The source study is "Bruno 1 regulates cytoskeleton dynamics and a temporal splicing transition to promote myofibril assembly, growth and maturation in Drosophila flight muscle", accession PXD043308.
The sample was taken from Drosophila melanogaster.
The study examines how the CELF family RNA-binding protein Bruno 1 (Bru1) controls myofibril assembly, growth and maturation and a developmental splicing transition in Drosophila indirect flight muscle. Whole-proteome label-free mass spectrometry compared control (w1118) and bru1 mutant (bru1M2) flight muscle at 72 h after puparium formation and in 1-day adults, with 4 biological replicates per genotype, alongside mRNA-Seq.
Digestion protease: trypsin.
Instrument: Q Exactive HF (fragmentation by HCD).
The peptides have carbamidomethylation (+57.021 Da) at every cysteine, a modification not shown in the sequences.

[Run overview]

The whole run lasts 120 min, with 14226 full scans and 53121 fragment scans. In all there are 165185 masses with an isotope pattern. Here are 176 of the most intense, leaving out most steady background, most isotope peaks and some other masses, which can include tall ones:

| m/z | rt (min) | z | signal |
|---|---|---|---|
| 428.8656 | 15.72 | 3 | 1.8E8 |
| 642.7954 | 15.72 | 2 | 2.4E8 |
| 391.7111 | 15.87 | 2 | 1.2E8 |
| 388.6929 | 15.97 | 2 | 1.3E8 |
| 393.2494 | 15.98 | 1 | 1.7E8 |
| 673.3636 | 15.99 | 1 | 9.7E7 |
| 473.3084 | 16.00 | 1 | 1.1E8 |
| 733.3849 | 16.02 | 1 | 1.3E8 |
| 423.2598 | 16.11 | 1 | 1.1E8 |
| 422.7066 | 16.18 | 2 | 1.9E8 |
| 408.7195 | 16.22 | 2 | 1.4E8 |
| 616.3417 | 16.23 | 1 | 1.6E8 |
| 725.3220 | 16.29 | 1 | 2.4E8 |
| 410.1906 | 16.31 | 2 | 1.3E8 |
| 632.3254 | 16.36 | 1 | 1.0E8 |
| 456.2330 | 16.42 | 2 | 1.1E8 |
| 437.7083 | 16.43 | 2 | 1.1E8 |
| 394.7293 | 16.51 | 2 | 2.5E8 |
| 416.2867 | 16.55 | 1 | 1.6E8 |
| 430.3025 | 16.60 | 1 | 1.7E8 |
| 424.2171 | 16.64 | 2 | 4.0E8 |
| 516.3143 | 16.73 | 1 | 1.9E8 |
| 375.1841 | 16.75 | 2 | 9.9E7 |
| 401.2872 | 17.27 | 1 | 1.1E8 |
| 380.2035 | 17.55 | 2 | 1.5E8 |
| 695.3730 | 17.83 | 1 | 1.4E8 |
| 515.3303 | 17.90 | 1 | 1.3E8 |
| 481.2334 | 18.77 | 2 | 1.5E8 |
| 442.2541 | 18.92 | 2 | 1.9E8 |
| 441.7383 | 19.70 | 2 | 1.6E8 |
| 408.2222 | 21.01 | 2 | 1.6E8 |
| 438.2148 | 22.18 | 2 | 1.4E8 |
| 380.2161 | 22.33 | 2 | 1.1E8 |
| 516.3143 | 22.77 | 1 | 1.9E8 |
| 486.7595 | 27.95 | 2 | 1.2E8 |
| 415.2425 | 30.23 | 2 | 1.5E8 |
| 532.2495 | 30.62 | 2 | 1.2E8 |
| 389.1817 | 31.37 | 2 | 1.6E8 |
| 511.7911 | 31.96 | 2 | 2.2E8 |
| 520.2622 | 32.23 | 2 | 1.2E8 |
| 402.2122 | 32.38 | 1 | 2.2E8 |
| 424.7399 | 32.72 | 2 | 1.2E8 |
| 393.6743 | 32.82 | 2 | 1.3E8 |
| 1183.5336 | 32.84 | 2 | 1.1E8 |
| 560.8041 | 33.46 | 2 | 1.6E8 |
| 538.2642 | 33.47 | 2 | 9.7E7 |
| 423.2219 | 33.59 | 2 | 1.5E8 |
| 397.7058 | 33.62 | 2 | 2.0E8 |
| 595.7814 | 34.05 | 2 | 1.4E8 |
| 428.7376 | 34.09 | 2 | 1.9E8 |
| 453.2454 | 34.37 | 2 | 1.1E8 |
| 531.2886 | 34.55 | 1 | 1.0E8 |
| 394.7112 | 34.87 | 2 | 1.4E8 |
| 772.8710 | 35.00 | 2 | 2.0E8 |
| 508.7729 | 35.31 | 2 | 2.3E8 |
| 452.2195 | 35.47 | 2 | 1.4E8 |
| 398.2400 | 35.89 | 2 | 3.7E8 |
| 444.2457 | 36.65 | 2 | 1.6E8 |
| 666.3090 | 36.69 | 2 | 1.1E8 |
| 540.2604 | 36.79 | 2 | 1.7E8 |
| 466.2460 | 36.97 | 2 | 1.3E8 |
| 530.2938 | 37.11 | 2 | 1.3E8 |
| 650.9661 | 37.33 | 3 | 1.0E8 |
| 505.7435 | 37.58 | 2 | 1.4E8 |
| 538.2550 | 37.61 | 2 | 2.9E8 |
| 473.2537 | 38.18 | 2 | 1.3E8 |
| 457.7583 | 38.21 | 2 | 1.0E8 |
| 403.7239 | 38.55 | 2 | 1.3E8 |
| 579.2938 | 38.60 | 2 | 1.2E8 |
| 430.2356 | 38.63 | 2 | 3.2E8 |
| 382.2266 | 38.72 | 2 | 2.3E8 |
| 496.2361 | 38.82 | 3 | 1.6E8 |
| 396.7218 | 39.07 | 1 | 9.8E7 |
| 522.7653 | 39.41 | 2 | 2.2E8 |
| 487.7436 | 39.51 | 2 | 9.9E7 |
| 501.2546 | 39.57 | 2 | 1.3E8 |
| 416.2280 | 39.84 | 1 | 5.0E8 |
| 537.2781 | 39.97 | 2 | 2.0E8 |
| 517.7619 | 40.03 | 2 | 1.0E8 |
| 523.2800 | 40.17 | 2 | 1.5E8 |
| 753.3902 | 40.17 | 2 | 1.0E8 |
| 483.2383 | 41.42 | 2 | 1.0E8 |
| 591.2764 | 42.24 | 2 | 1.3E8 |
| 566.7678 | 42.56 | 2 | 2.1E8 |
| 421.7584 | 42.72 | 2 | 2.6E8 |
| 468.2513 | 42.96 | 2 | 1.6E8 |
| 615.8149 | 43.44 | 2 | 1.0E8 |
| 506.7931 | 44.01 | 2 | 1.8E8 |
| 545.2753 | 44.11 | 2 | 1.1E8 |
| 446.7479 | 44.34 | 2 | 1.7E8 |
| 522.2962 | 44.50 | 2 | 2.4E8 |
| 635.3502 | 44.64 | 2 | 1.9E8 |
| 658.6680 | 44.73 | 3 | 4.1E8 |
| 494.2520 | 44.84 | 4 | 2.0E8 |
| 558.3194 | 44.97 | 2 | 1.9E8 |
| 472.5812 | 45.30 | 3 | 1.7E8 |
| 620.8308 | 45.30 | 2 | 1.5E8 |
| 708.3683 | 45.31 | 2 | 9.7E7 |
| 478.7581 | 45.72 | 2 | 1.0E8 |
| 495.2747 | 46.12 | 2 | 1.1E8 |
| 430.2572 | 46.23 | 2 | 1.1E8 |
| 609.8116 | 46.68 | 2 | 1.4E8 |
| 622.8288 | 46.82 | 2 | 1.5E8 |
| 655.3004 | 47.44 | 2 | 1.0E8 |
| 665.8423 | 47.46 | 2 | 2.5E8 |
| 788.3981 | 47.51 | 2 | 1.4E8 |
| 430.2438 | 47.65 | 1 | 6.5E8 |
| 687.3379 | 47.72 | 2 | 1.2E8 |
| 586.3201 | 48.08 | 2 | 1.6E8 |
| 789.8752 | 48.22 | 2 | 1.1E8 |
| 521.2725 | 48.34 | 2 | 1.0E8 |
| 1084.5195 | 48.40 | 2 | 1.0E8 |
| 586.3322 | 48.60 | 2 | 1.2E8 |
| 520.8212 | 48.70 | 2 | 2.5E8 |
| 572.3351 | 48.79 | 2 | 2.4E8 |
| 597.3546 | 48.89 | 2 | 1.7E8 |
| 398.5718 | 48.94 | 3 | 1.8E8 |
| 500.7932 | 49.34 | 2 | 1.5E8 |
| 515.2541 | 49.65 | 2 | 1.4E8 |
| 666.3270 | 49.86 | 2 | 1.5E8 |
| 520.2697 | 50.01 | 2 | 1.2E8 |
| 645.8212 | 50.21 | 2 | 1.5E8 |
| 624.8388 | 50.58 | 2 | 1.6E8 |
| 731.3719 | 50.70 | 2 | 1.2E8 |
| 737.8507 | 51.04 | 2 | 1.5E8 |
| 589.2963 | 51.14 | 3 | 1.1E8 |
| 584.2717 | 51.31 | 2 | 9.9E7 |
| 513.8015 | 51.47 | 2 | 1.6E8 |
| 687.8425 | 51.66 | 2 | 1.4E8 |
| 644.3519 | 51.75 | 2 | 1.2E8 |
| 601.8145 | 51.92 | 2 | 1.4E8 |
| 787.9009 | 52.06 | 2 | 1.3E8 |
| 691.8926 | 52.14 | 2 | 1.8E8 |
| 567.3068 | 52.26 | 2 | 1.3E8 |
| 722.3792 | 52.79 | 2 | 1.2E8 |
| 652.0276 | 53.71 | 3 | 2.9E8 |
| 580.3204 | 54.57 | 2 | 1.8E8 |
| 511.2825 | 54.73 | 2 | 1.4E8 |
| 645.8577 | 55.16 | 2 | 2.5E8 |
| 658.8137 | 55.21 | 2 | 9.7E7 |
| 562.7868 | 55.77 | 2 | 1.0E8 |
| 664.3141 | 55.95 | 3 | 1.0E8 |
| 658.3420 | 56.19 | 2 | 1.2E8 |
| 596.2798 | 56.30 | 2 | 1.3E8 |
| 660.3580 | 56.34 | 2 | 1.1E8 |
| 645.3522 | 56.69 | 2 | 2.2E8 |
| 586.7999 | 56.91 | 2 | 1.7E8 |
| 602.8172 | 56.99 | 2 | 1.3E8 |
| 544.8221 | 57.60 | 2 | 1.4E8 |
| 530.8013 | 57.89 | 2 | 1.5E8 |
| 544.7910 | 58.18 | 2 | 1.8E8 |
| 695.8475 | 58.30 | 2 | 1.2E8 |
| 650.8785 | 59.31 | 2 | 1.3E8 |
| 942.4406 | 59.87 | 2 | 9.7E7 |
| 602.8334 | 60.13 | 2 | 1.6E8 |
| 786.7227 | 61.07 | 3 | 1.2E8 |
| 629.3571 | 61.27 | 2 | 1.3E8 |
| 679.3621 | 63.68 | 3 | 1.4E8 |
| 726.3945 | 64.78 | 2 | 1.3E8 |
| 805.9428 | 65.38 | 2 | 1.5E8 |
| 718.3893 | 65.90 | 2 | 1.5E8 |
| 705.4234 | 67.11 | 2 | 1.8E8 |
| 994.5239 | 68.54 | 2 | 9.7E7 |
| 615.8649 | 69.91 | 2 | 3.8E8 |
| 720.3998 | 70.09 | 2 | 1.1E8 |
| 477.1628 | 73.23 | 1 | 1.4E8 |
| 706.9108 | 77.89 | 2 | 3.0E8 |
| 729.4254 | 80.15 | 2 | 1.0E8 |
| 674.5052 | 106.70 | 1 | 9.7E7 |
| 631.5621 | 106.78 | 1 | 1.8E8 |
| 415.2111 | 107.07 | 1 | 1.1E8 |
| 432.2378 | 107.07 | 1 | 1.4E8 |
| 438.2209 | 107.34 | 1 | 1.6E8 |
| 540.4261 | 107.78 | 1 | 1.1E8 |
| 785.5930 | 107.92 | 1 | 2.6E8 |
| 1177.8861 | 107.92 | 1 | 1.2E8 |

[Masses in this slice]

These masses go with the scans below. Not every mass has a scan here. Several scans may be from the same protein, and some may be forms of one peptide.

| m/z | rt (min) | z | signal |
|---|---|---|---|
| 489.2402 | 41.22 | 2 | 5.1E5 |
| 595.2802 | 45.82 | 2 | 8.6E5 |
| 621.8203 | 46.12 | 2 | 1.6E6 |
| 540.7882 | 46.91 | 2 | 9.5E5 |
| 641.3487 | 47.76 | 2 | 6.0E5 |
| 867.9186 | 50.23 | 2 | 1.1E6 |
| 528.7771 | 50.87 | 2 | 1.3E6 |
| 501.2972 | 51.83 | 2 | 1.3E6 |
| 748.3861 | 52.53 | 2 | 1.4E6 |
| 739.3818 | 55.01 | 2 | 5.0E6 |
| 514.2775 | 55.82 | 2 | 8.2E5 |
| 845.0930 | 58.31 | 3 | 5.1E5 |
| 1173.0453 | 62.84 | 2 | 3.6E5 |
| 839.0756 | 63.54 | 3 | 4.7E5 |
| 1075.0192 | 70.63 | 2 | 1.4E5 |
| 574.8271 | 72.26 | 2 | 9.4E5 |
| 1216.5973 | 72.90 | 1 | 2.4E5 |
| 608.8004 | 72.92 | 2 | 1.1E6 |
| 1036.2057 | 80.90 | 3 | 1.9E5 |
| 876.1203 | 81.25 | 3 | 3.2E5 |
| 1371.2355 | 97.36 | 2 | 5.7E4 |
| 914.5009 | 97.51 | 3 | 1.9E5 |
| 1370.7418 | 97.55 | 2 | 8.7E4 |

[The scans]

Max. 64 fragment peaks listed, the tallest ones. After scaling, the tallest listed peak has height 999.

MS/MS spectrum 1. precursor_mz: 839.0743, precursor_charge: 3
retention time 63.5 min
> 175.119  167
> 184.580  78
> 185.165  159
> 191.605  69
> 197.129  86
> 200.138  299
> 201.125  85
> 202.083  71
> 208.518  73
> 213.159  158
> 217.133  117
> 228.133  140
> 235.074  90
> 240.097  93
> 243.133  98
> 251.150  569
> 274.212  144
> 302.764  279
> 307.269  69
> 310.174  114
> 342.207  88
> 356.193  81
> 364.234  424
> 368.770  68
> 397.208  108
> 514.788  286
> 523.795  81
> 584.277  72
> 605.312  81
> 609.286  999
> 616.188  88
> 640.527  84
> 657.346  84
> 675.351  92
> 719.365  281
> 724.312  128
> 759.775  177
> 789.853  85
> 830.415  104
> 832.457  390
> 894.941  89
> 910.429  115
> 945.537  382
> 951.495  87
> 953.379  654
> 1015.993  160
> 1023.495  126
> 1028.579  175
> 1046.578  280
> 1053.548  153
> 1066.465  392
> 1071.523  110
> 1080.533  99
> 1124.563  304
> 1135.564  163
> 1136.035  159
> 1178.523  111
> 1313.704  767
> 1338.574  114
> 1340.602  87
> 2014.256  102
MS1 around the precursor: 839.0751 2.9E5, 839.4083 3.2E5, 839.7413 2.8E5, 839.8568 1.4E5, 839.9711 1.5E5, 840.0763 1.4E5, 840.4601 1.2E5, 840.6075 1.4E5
Putative peptide: PLLHEELITMGSQLNDDPDSYK (confidence 0.99)
Protein: Uncharacterized protein, isoform A (lincRNA.S5087, Q9VUC9)
Identified fragments: 310.17 -> y2 | 397.21 -> y3 | 609.29 -> y5 | 724.31 -> y6 | 953.38 -> y8 | 1066.47 -> y9 | 1338.57 -> y12 | 719.37 -> b6 | 832.46 -> b7 | 945.54 -> b8 | 1046.58 -> b9 | 523.80 -> b9++ | 1028.58 -> b9-H2O | 514.79 -> b9-H2O++ | 830.42 -> b15-NH3++ | 356.19 -> int. QLN | 364.23 -> int. LLH

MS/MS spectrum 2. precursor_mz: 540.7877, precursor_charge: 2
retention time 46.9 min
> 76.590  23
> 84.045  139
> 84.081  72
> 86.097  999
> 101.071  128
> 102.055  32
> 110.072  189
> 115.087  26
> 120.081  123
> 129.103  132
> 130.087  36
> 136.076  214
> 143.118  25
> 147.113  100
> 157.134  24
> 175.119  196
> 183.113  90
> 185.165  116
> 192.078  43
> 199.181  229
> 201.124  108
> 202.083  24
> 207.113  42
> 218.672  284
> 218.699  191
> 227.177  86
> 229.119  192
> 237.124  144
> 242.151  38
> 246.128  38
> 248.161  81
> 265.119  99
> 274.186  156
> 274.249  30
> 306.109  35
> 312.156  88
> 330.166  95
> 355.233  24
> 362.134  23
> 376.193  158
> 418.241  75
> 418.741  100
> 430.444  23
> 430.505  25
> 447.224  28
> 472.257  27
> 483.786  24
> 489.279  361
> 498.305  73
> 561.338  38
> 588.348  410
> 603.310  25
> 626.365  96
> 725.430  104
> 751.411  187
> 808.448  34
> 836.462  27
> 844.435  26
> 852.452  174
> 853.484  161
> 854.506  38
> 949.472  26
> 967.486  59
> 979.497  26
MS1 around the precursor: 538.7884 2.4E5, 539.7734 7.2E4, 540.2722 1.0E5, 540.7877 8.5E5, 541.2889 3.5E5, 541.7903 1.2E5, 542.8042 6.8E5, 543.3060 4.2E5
Putative peptide: LDTYVLSNR (confidence 0.99)
Protein: LD23292p (Mcr, Q9VLT3)
Identified fragments: 175.12 -> y1 | 376.19 -> y3 | 489.28 -> y4 | 588.35 -> y5 | 751.41 -> y6 | 852.45 -> y7 | 967.49 -> y8 | 229.12 -> b2 | 330.17 -> b3 | 472.26 -> y4-NH3 | 949.47 -> y8-H2O | 312.16 -> b3-H2O | 201.12 -> a2 | 202.08 -> int. SN | 237.12 -> int. TY-CO | 265.12 -> int. TY | 86.10 -> immonium L/I | 136.08 -> immonium Y

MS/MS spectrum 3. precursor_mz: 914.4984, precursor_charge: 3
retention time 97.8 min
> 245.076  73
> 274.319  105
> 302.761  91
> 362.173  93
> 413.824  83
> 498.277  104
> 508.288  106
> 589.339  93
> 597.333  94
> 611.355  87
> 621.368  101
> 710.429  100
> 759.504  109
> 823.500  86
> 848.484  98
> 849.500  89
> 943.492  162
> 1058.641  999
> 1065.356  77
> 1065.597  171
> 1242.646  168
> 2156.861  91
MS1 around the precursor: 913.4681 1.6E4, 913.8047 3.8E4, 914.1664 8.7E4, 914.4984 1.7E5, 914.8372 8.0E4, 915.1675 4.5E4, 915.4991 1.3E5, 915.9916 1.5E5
Putative peptide: VPGPFVILNQLDEEMPLNLLGIYR via the M+1 peak (confidence 0.90)
Protein: Uncharacterized protein, isoform A (lincRNA.S5087, Q9VUC9)
Identified fragments: 508.29 -> y4 | 621.37 -> y5 | 848.48 -> y7 | 1058.64 -> y9 | 498.28 -> b5 | 597.33 -> b6 | 710.43 -> b7 | 823.50 -> b8 | 1065.60 -> b10 | 245.08 -> int. DE | 611.36 -> int. PGPFVI

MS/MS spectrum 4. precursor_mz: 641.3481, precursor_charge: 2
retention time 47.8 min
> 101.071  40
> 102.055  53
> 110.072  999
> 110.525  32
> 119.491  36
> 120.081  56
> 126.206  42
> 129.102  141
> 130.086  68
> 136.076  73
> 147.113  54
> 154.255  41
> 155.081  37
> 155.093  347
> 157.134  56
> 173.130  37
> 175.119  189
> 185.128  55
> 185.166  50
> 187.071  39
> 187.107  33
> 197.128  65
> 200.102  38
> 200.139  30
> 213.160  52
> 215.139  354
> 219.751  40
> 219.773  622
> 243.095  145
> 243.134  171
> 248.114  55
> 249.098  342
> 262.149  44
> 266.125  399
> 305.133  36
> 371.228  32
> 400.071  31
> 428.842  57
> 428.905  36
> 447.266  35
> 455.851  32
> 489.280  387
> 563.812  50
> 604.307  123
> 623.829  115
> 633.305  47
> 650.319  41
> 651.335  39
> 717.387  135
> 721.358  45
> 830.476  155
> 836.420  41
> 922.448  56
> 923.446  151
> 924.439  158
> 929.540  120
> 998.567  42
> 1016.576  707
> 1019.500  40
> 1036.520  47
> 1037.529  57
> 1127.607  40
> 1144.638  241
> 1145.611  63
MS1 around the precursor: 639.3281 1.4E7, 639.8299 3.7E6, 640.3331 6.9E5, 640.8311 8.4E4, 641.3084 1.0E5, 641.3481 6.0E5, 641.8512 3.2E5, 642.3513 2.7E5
Putative peptide: HQSVLLDLSNR (confidence 0.99)
Protein: LD23292p (Mcr, Q9VLT3)
Identified fragments: 175.12 -> y1 | 489.28 -> y4 | 604.31 -> y5 | 717.39 -> y6 | 830.48 -> y7 | 929.54 -> y8 | 1016.58 -> y9 | 1144.64 -> y10 | 266.13 -> b2 | 998.57 -> y9-H2O | 1127.61 -> y10-NH3 | 563.81 -> y10-H2O++ | 248.11 -> b2-H2O | 249.10 -> b2-NH3 | 185.17 -> int. VL-CO | 187.11 -> int. SV | 213.16 -> int. VL | 101.07 -> immonium Q | 110.07 -> immonium H

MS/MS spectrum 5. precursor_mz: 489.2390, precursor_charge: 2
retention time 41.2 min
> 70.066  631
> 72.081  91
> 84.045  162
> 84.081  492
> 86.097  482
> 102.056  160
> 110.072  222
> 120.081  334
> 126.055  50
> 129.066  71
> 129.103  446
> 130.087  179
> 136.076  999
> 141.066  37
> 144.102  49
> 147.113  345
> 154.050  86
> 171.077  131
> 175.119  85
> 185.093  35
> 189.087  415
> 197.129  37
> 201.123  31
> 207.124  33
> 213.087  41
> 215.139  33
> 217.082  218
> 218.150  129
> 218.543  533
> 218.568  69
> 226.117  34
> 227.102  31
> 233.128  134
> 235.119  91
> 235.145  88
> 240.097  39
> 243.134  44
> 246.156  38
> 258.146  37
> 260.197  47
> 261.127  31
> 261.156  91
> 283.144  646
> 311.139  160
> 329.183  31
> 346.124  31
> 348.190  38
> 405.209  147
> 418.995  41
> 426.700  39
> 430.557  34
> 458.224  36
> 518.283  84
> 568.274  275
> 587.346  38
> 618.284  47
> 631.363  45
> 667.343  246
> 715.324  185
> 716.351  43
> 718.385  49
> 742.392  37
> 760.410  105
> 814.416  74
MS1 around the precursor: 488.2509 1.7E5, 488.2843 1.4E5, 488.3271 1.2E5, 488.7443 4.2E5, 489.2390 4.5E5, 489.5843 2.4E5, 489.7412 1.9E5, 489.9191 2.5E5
Putative peptide: YFVYGSNK (confidence 0.99)
Protein: LD23292p (Mcr, Q9VLT3)
Identified fragments: 147.11 -> y1 | 261.16 -> y2 | 348.19 -> y3 | 405.21 -> y4 | 568.27 -> y5 | 667.34 -> y6 | 814.42 -> y7 | 311.14 -> b2 | 129.10 -> y1-H2O | 130.09 -> y1-NH3 | 283.14 -> a2 | 72.08 -> immonium V | 84.08 -> immonium K-NH3 | 120.08 -> immonium F | 136.08 -> immonium Y

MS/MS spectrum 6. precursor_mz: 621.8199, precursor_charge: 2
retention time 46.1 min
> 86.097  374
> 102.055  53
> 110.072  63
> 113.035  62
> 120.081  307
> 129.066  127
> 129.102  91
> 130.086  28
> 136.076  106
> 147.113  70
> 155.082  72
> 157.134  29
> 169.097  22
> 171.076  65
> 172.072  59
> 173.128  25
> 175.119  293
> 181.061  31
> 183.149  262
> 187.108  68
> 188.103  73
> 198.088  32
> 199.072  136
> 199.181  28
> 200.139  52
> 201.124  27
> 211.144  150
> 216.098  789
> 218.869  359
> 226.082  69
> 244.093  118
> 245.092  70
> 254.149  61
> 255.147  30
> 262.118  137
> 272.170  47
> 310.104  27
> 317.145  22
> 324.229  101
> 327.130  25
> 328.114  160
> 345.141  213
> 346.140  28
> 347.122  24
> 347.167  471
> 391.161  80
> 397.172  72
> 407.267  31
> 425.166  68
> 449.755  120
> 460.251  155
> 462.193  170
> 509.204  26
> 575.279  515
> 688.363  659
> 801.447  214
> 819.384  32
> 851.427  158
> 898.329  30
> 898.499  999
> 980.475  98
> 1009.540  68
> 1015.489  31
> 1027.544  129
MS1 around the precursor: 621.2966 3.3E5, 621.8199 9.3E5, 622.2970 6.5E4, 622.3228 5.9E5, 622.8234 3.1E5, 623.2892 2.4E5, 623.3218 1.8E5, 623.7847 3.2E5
Putative peptide: TNEPIIIDGDR (confidence 0.99)
Protein: Uncharacterized protein, isoform A (lincRNA.S5087, Q9VUC9)
Identified fragments: 175.12 -> y1 | 347.17 -> y3 | 462.19 -> y4 | 575.28 -> y5 | 688.36 -> y6 | 801.45 -> y7 | 898.50 -> y8 | 449.76 -> y8++ | 1027.54 -> y9 | 216.10 -> b2 | 345.14 -> b3 | 1009.54 -> y9-H2O | 198.09 -> b2-H2O | 199.07 -> b2-NH3 | 327.13 -> b3-H2O | 328.11 -> b3-NH3 | 425.17 -> b4-NH3 | 188.10 -> a2 | 317.15 -> a3 | 183.15 -> int. PI-CO | 211.14 -> int. PI | 226.08 -> int. NE-H2O | 244.09 -> int. NE | 324.23 -> int. PII | 86.10 -> immonium L/I | 102.06 -> immonium E

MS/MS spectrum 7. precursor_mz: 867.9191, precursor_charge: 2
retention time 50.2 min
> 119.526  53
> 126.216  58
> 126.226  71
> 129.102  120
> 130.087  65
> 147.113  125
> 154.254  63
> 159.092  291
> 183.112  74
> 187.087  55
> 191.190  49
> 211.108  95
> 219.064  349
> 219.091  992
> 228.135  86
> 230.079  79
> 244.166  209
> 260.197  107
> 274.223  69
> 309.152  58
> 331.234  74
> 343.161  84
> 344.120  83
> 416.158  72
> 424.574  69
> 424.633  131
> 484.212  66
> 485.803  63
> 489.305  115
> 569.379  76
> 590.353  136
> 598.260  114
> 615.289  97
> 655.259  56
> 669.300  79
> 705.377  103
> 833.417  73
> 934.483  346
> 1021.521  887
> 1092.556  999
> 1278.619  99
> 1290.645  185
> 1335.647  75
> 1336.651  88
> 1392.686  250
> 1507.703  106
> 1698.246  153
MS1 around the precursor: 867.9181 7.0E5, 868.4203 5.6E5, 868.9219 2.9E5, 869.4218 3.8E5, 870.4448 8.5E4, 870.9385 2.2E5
Putative peptide: LNDGGWASTQDTSAALK (confidence 0.99)
Protein: LD23292p (Mcr, Q9VLT3)
Identified fragments: 147.11 -> y1 | 260.20 -> y2 | 331.23 -> y3 | 489.31 -> y5 | 590.35 -> y6 | 705.38 -> y7 | 934.48 -> y9 | 1021.52 -> y10 | 1092.56 -> y11 | 1335.65 -> y13 | 1392.69 -> y14 | 1507.70 -> y15 | 228.14 -> b2 | 343.16 -> b3 | 129.10 -> y1-H2O | 130.09 -> y1-NH3 | 211.11 -> b2-NH3 | 230.08 -> int. ND | 344.12 -> int. NDGG | 416.16 -> int. DGGW | 159.09 -> immonium W | 1336.65 -> y13 13C

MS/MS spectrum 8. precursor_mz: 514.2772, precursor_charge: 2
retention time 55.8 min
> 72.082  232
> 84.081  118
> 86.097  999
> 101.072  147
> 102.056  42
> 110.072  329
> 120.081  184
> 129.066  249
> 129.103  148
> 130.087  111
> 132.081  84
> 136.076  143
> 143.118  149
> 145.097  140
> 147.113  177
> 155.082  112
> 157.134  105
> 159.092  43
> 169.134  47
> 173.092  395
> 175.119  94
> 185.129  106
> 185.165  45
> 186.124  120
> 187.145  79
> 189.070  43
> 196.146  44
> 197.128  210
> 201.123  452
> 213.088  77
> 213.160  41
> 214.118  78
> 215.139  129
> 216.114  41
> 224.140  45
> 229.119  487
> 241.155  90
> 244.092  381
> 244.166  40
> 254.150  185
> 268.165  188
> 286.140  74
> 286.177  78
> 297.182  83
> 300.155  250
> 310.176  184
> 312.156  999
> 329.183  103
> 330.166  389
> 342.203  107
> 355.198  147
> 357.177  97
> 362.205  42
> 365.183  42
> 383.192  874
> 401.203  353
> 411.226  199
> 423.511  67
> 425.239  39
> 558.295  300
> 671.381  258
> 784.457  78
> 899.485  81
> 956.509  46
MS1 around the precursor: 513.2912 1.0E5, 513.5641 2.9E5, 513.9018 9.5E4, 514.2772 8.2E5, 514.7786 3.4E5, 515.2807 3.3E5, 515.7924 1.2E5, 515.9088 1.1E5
Putative peptide: AGDLLFTYK (confidence 0.99)
Protein: GM12308p (CG32549-RA, D0IQG9)
Identified fragments: 147.11 -> y1 | 310.18 -> y2 | 411.23 -> y3 | 558.30 -> y4 | 671.38 -> y5 | 784.46 -> y6 | 899.49 -> y7 | 956.51 -> y8 | 129.07 -> b2 | 244.09 -> b3 | 357.18 -> b4 | 129.10 -> y1-H2O | 130.09 -> y1-NH3 | 101.07 -> a2 | 329.18 -> a4 | 286.14 -> int. GDL | 342.20 -> int. DLL | 362.21 -> int. LFT | 84.08 -> immonium K-NH3 | 86.10 -> immonium L/I | 120.08 -> immonium F | 136.08 -> immonium Y

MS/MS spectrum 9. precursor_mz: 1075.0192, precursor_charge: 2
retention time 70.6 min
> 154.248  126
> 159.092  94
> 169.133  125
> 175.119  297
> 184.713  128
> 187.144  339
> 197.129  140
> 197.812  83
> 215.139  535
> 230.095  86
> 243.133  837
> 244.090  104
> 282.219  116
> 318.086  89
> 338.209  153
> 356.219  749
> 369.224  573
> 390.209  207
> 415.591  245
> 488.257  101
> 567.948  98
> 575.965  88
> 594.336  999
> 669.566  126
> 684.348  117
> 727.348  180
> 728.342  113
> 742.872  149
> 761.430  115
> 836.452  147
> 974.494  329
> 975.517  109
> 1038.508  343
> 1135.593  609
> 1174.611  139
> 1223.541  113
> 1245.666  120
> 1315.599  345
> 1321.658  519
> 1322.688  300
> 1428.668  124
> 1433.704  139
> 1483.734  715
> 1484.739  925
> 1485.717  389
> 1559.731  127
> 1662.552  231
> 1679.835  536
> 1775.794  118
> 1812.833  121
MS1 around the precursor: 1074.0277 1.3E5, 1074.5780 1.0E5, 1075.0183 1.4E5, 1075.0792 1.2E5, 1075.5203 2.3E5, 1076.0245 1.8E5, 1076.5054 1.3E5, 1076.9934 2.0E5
Putative peptide: TIGDFMYWGNQEIPQPPR (confidence 0.90)
Protein: LD23292p (Mcr, Q9VLT3)
Identified fragments: 175.12 -> y1 | 369.22 -> y3 | 594.34 -> y5 | 836.45 -> y7 | 1135.59 -> y10 | 1321.66 -> y11 | 1484.74 -> y12 | 742.87 -> y12++ | 215.14 -> b2 | 197.13 -> b2-H2O | 187.14 -> a2 | 159.09 -> immonium W

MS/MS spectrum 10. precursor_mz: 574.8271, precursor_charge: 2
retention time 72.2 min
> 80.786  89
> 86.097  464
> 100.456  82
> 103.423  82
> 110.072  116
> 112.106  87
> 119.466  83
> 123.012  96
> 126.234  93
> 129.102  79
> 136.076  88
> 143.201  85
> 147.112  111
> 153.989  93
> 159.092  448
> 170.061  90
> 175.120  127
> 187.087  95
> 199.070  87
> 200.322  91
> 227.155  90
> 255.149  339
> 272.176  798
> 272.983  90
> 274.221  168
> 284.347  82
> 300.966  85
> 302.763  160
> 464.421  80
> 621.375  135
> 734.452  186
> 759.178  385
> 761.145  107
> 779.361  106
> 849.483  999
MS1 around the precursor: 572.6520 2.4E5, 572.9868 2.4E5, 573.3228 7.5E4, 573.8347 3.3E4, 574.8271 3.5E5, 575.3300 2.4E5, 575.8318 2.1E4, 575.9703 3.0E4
Putative peptide: WIDILLGYR (confidence 0.85)
Protein: Uncharacterized protein, isoform A (lincRNA.S5087, Q9VUC9)
Identified fragments: 175.12 -> y1 | 621.38 -> y5 | 734.45 -> y6 | 849.48 -> y7 | 272.18 -> a2 | 86.10 -> immonium L/I | 136.08 -> immonium Y | 159.09 -> immonium W

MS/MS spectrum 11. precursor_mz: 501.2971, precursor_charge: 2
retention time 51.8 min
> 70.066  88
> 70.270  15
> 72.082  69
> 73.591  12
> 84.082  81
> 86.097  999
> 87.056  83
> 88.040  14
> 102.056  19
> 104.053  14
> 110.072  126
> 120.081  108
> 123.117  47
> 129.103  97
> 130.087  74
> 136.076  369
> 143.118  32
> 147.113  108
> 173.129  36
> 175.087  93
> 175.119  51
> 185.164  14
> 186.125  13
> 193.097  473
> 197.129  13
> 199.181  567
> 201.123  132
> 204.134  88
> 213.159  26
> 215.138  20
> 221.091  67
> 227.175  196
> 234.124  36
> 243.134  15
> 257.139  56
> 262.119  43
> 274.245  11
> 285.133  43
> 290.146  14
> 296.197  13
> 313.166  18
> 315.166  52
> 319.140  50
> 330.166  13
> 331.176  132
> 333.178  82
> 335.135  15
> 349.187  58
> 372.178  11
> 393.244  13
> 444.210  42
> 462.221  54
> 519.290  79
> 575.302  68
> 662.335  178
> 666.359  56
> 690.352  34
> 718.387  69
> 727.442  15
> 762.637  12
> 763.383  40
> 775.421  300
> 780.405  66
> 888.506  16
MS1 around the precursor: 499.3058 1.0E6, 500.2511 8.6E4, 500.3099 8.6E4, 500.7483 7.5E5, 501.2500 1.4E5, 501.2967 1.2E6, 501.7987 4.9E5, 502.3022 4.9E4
Putative peptide: LIISIEEGK (confidence 0.99)
Protein: Uncharacterized protein, isoform A (lincRNA.S5087, Q9VUC9)
Identified fragments: 147.11 -> y1 | 204.13 -> y2 | 333.18 -> y3 | 462.22 -> y4 | 575.30 -> y5 | 662.34 -> y6 | 775.42 -> y7 | 888.51 -> y8 | 227.18 -> b2 | 129.10 -> y1-H2O | 130.09 -> y1-NH3 | 186.13 -> y2-H2O | 315.17 -> y3-H2O | 444.21 -> y4-H2O | 199.18 -> a2 | 173.13 -> int. IS-CO | 201.12 -> int. IS | 215.14 -> int. IE-CO | 243.13 -> int. IE | 330.17 -> int. SIE | 372.18 -> int. IEE | 84.08 -> immonium K-NH3 | 86.10 -> immonium L/I | 102.06 -> immonium E

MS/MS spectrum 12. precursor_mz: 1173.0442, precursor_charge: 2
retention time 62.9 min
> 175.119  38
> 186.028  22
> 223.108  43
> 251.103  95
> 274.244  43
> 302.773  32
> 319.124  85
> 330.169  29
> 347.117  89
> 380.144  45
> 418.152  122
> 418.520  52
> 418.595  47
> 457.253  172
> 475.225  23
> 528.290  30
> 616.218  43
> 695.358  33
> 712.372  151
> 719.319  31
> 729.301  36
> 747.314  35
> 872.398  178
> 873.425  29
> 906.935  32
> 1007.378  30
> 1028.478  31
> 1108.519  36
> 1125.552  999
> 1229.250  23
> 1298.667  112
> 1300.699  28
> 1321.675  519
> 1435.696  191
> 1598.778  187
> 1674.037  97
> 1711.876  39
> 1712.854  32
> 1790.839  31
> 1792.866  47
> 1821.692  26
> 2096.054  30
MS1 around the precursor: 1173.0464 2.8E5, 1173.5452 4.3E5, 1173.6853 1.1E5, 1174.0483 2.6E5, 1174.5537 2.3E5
Putative peptide: CWASEIYNPVPGVCPSAPANR (confidence 0.99)
Protein: 3-hydroxyisobutyrate dehydrogenase, mitochondrial (Hibadh, Q9V8M5)
Identified fragments: 175.12 -> y1 | 457.25 -> y4 | 528.29 -> y5 | 712.37 -> y7 | 872.40 -> y8 | 1028.48 -> y10 | 1125.55 -> y11 | 1321.68 -> y13 | 1435.70 -> y14 | 1598.78 -> y15 | 1711.88 -> y16 | 347.12 -> b2 | 418.15 -> b3 | 747.31 -> b6 | 695.36 -> y7-NH3 | 1108.52 -> y11-NH3 | 616.22 -> b5-H2O | 729.30 -> b6-H2O | 1007.38 -> b8-NH3 | 319.12 -> a2 | 719.32 -> a6 | 330.17 -> int. SEI

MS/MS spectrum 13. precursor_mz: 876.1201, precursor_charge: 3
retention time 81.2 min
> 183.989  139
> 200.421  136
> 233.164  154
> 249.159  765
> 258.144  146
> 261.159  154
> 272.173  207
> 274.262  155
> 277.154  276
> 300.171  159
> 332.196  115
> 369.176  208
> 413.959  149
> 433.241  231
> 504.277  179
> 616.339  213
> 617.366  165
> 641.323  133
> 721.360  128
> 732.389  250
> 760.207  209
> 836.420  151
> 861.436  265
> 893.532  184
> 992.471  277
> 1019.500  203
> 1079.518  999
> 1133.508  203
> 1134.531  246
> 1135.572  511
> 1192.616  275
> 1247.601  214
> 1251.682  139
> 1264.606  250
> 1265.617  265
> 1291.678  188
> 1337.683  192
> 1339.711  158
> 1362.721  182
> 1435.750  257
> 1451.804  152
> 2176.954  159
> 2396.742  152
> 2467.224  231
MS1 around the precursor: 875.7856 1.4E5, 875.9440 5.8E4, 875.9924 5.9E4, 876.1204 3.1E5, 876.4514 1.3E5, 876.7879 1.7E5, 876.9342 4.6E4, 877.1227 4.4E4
Putative peptide: LYLYNLHQFVAALSMEDLATGQK via the M+1 peak (confidence 0.99)
Protein: Uncharacterized protein, isoform A (lincRNA.S5087, Q9VUC9)
Identified fragments: 332.20 -> y3 | 433.24 -> y4 | 504.28 -> y5 | 617.37 -> y6 | 732.39 -> y7 | 861.44 -> y8 | 992.47 -> y9 | 1079.52 -> y10 | 277.15 -> b2 | 1192.62 -> b9 | 1291.68 -> b10 | 1362.72 -> b11 | 258.14 -> y2-NH3 | 249.16 -> a2

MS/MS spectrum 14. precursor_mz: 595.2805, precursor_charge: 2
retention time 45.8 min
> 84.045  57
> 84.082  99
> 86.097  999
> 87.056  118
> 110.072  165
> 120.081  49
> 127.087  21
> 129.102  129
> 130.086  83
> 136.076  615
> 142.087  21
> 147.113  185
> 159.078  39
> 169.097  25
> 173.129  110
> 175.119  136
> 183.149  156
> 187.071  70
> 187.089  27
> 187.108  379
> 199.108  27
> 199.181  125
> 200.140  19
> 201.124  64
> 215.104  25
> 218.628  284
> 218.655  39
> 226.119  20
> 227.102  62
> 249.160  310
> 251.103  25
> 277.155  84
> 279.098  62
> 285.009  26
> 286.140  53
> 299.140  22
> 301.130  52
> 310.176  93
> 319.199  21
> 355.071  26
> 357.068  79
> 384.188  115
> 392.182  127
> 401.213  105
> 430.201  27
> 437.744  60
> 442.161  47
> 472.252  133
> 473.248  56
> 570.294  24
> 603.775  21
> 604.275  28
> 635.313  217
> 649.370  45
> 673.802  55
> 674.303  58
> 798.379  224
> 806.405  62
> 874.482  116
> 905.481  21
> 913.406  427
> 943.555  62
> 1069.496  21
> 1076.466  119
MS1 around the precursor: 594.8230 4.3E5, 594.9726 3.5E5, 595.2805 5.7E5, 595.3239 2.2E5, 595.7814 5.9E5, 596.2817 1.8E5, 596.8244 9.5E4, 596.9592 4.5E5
Putative peptide: IYDYYAPER (confidence 0.99)
Protein: LD23292p (Mcr, Q9VLT3)
Identified fragments: 175.12 -> y1 | 401.21 -> y3 | 472.25 -> y4 | 635.31 -> y5 | 798.38 -> y6 | 913.41 -> y7 | 1076.47 -> y8 | 277.16 -> b2 | 392.18 -> b3 | 384.19 -> y3-NH3 | 249.16 -> a2 | 169.10 -> int. AP | 199.11 -> int. PE-CO | 227.10 -> int. PE | 251.10 -> int. YD-CO | 279.10 -> int. YD | 442.16 -> int. YDY | 84.05 -> immonium E-H2O | 86.10 -> immonium L/I | 136.08 -> immonium Y

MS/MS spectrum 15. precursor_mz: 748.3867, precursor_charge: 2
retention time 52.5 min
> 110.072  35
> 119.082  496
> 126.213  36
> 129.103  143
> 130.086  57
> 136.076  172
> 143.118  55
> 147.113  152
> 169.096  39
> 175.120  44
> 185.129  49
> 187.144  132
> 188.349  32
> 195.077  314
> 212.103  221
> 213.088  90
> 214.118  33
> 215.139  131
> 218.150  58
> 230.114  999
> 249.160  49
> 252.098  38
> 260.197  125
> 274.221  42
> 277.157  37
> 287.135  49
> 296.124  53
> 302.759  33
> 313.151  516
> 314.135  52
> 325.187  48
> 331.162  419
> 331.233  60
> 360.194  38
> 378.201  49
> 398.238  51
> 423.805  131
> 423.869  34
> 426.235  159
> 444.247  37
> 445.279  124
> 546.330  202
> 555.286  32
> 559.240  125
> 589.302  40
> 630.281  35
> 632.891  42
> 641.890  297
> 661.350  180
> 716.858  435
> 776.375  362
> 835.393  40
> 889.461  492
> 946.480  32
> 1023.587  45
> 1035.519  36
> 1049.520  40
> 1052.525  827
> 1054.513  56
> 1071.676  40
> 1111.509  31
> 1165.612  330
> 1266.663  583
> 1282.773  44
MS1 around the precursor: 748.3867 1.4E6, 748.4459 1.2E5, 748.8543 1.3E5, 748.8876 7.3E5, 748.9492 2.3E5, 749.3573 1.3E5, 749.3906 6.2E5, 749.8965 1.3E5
Putative peptide: TQTLYIDDTNLAK (confidence 0.99)
Protein: LD23292p (Mcr, Q9VLT3)
Identified fragments: 147.11 -> y1 | 218.15 -> y2 | 331.23 -> y3 | 445.28 -> y4 | 546.33 -> y5 | 661.35 -> y6 | 776.38 -> y7 | 889.46 -> y8 | 1052.53 -> y9 | 1165.61 -> y10 | 1266.66 -> y11 | 230.11 -> b2 | 331.16 -> b3 | 444.25 -> b4 | 129.10 -> y1-H2O | 130.09 -> y1-NH3 | 212.10 -> b2-H2O | 213.09 -> b2-NH3 | 313.15 -> b3-H2O | 314.14 -> b3-NH3 | 426.24 -> b4-H2O | 589.30 -> b5-H2O | 185.13 -> int. LA | 187.14 -> int. TL-CO | 215.14 -> int. TL | 249.16 -> int. LY-CO | 277.16 -> int. LY | 360.19 -> int. TLY-H2O | 378.20 -> int. TLY | 136.08 -> immonium Y

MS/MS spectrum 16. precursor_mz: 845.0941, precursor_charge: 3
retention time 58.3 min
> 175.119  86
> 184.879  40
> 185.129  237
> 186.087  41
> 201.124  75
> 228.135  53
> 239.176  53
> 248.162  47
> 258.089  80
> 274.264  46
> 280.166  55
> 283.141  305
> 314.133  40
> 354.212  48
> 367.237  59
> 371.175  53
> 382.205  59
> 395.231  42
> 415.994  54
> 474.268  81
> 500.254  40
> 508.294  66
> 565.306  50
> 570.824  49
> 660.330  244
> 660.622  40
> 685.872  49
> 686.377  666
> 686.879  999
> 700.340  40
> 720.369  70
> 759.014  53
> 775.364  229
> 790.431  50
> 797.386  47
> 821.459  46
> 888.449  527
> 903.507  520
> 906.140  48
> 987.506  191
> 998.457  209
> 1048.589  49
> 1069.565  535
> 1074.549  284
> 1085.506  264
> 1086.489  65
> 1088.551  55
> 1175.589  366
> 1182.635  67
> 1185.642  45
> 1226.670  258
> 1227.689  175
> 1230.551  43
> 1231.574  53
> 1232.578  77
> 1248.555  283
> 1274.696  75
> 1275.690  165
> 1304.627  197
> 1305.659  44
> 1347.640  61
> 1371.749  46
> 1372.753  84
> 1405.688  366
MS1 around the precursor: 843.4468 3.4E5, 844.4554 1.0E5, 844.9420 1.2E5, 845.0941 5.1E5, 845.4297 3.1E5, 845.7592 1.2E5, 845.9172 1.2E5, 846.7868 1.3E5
Putative peptide: IGTHVGPLQPGQVYSGGSCELFTK via the M+1 peak (confidence 0.90)
Protein: GM12308p (CG32549-RA, D0IQG9)
Identified fragments: 248.16 -> y2 | 395.23 -> y3 | 797.39 -> y6 | 998.46 -> y9 | 1085.51 -> y10 | 1248.56 -> y11 | 1347.64 -> y12 | 508.29 -> b5 | 565.31 -> b6 | 903.51 -> b9 | 1185.64 -> b12 | 1230.55 -> y11-H2O

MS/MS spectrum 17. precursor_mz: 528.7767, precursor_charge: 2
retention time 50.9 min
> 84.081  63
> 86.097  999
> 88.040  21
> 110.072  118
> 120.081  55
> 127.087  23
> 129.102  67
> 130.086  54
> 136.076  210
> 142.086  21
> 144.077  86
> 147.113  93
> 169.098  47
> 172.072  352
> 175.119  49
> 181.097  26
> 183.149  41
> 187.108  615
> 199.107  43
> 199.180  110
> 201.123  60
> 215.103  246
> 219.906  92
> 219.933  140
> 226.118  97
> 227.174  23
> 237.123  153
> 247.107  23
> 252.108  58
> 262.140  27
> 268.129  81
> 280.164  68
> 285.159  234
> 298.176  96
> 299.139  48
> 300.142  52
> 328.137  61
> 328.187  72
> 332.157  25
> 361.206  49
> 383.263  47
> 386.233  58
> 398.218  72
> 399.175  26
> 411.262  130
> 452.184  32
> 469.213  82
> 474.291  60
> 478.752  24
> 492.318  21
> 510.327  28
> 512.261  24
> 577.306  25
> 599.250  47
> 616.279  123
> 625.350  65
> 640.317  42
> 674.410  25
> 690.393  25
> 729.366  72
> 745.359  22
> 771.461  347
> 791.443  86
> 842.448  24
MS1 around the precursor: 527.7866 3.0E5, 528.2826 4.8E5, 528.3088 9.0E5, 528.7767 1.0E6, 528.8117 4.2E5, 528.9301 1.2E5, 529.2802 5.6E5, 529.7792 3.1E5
Putative peptide: DVIIFHNQA (confidence 0.99)
Protein: Uncharacterized protein, isoform A (lincRNA.S5087, Q9VUC9)
Identified fragments: 332.16 -> y3 | 469.21 -> y4 | 616.28 -> y5 | 729.37 -> y6 | 842.45 -> y7 | 215.10 -> b2 | 328.19 -> b3 | 452.18 -> y4-NH3 | 599.25 -> y5-NH3 | 88.04 -> a1 | 187.11 -> a2 | 199.18 -> int. II-CO | 227.17 -> int. II | 252.11 -> int. HN | 398.22 -> int. IFH | 399.18 -> int. FHN | 512.26 -> int. IFHN | 86.10 -> immonium L/I | 110.07 -> immonium H | 120.08 -> immonium F
Looks chimeric with: NGIPTVLVDK/2 at m/z 528.31, with 147.11 -> y1 | 172.07 -> b2 | 262.14 -> y2 | 361.21 -> y3 | 474.29 -> y4 | 674.41 -> y6 | 771.46 -> y7

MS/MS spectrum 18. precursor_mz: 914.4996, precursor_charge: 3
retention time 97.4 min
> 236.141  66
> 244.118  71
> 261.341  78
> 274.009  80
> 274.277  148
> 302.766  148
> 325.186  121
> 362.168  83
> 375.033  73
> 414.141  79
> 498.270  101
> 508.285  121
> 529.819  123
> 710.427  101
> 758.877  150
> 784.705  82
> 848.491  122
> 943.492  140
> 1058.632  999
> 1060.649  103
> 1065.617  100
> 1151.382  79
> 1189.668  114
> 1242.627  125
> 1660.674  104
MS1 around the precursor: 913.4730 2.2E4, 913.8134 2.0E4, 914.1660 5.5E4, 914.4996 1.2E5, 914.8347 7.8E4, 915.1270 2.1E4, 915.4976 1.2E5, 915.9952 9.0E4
Putative peptide: VPGPFVILNQLDEEMPLNLLGIYR via the M+1 peak (confidence 0.90)
Protein: Uncharacterized protein, isoform A (lincRNA.S5087, Q9VUC9)
Identified fragments: 508.29 -> y4 | 848.49 -> y7 | 1058.63 -> y9 | 529.82 -> y9++ | 1189.67 -> y10 | 498.27 -> b5 | 710.43 -> b7 | 1065.62 -> b10 | 236.14 -> b3-H2O | 325.19 -> int. PLN

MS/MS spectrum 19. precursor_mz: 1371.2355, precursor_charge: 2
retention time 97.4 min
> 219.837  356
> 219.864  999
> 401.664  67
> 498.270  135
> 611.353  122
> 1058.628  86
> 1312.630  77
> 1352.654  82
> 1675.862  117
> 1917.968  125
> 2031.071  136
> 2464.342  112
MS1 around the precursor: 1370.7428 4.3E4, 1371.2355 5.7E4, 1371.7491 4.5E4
Putative peptide: VPGPFVILNQLDEEMPLNLLGIYR via the M+1 peak (confidence 0.55)
Protein: Uncharacterized protein, isoform A (lincRNA.S5087, Q9VUC9), if the peptide is right
Identified fragments: 1058.63 -> y9 | 1675.86 -> y14 | 1917.97 -> y16 | 2031.07 -> y17 | 498.27 -> b5 | 611.35 -> int. PGPFVI

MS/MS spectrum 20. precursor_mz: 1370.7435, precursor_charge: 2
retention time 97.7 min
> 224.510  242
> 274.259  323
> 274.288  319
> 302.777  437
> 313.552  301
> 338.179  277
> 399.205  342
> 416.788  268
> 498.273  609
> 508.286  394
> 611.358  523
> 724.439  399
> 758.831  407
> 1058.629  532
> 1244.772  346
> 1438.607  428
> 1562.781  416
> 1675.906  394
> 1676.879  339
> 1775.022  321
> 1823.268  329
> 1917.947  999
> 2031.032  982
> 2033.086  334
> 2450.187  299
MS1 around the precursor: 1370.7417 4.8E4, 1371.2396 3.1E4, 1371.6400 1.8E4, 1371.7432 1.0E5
Putative peptide: VPGPFVILNQLDEEMPLNLLGIYR (confidence 0.90)
Protein: Uncharacterized protein, isoform A (lincRNA.S5087, Q9VUC9)
Identified fragments: 338.18 -> y2 | 508.29 -> y4 | 1058.63 -> y9 | 1562.78 -> y13 | 1917.95 -> y16 | 2031.03 -> y17 | 498.27 -> b5

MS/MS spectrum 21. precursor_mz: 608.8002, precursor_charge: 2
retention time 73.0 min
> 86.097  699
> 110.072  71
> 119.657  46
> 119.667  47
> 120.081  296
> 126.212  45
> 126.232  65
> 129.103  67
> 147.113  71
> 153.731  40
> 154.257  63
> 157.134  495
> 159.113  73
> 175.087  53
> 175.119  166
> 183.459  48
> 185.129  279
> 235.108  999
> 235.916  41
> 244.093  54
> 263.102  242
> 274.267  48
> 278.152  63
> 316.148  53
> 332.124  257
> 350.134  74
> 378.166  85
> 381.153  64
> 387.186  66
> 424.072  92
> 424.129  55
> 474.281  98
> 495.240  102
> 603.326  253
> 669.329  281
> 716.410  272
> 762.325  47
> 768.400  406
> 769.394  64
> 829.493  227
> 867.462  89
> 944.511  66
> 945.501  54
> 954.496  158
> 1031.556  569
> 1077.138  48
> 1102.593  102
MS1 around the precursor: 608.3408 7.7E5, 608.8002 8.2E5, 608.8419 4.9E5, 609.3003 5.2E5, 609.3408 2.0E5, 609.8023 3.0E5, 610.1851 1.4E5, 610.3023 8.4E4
Putative peptide: DFSVVYDLMK (confidence 0.99)
Protein: 3-hydroxyisobutyrate dehydrogenase, mitochondrial (Hibadh, Q9V8M5)
Identified fragments: 147.11 -> y1 | 278.15 -> y2 | 669.33 -> y5 | 768.40 -> y6 | 867.46 -> y7 | 954.50 -> y8 | 263.10 -> b2 | 350.13 -> b3 | 129.10 -> y1-H2O | 332.12 -> b3-H2O | 235.11 -> a2 | 378.17 -> int. VYD | 86.10 -> immonium L/I | 120.08 -> immonium F
Looks chimeric with: LASDLLEWIR/2 at m/z 608.34, with 175.12 -> y1 | 185.13 -> b2 | 387.19 -> b4 | 474.28 -> y3 | 603.33 -> y4 | 716.41 -> y5 | 829.49 -> y6 | 1031.56 -> y8 | 1102.59 -> y9

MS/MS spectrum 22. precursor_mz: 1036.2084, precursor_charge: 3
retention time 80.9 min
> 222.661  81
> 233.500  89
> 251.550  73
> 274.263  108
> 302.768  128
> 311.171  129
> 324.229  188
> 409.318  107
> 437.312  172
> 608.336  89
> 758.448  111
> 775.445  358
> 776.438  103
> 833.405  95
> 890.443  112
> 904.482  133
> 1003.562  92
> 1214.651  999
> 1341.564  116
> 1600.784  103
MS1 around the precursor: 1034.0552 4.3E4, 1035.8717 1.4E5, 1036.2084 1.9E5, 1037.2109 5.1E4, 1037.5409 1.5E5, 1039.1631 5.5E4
Putative peptide: IPIILPM[Oxidation]WHEGMDDLLPNVEPYVIQR via the M+2 peak (confidence 0.30); else IPIILPMWHEGM[Oxidation]DDLLPNVEPYVIQR via the M+2 peak (confidence 0.25)
Protein: Tafazzin (Taz, Q9V6G5), if the peptide is right
Identified fragments, assuming the first: 775.45 -> y6 | 904.48 -> y7 | 1003.56 -> y8 | 1214.65 -> y10 | 324.23 -> b3 | 437.31 -> b4 | 1600.78 -> b14-CH4SO | 409.32 -> a4 | 311.17 -> int. PNV

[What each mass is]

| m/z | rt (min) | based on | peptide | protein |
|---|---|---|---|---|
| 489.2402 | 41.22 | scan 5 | YFVYGSNK | Mcr |
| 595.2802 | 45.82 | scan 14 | IYDYYAPER | Mcr |
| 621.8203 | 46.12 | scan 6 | TNEPIIIDGDR | Uncharacterized protein, isoform A (Q9VUC9) |
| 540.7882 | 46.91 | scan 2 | LDTYVLSNR | Mcr |
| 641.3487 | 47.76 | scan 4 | HQSVLLDLSNR | Mcr |
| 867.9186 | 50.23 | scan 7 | LNDGGWASTQDTSAALK | Mcr |
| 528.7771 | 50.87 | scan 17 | DVIIFHNQA | Uncharacterized protein, isoform A (Q9VUC9) |
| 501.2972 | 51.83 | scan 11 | LIISIEEGK | Uncharacterized protein, isoform A (Q9VUC9) |
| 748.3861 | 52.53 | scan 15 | TQTLYIDDTNLAK | Mcr |
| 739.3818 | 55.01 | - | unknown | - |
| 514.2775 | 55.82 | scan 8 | AGDLLFTYK | GM12308p (D0IQG9) |
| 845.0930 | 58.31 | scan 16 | IGTHVGPLQPGQVYSGGSCELFTK via the M+1 peak | GM12308p (D0IQG9) |
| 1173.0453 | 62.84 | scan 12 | CWASEIYNPVPGVCPSAPANR | Hibadh |
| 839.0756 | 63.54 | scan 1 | PLLHEELITMGSQLNDDPDSYK | Uncharacterized protein, isoform A (Q9VUC9) |
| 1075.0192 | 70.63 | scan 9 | TIGDFMYWGNQEIPQPPR | Mcr |
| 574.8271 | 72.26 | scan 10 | WIDILLGYR | Uncharacterized protein, isoform A (Q9VUC9) |
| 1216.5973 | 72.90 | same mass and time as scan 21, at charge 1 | DFSVVYDLMK | Hibadh |
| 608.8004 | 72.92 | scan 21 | DFSVVYDLMK | Hibadh |
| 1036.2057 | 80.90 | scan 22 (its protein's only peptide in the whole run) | IPIILPM[Oxidation]WHEGMDDLLPNVEPYVIQR via the M+2 peak (only a guess) | Taz, if the peptide is right (rests on one peptide) |
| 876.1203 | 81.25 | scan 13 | LYLYNLHQFVAALSMEDLATGQK via the M+1 peak | Uncharacterized protein, isoform A (Q9VUC9) |
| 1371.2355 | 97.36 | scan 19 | VPGPFVILNQLDEEMPLNLLGIYR via the M+1 peak (uncertain) | Uncharacterized protein, isoform A (Q9VUC9), if the peptide is right |
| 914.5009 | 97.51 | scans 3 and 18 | VPGPFVILNQLDEEMPLNLLGIYR via the M+1 peak | Uncharacterized protein, isoform A (Q9VUC9) |
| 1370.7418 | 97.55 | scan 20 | VPGPFVILNQLDEEMPLNLLGIYR | Uncharacterized protein, isoform A (Q9VUC9) |

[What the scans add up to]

- Scans 1, 3, 6, 10, 11, 13, 17, 18 and 20: 7 peptides of Uncharacterized protein, isoform A (lincRNA.S5087, Q9VUC9). These scans cover residues 57-78, 97-120, 206-214, 259-267, 270-280, 308-330 and 640-648 of its 648 residues. Scan 19 may belong here too.
- Scans 2, 4, 5, 7, 9, 14 and 15: 7 peptides of LD23292p (Mcr, Q9VLT3). These scans cover residues 1116-1126, 1150-1157, 1400-1417, 1469-1485, 1515-1527, 1627-1635 and 1684-1692 of its 1760 residues.
- Scans 8 and 16: 2 peptides of GM12308p (CG32549-RA, D0IQG9). These scans cover residues 314-322 and 442-465 of its 715 residues.
- Scans 12 and 21: 2 peptides of 3-hydroxyisobutyrate dehydrogenase, mitochondrial (Hibadh, Q9V8M5). These scans cover residues 238-258 and 309-318 of its 324 residues.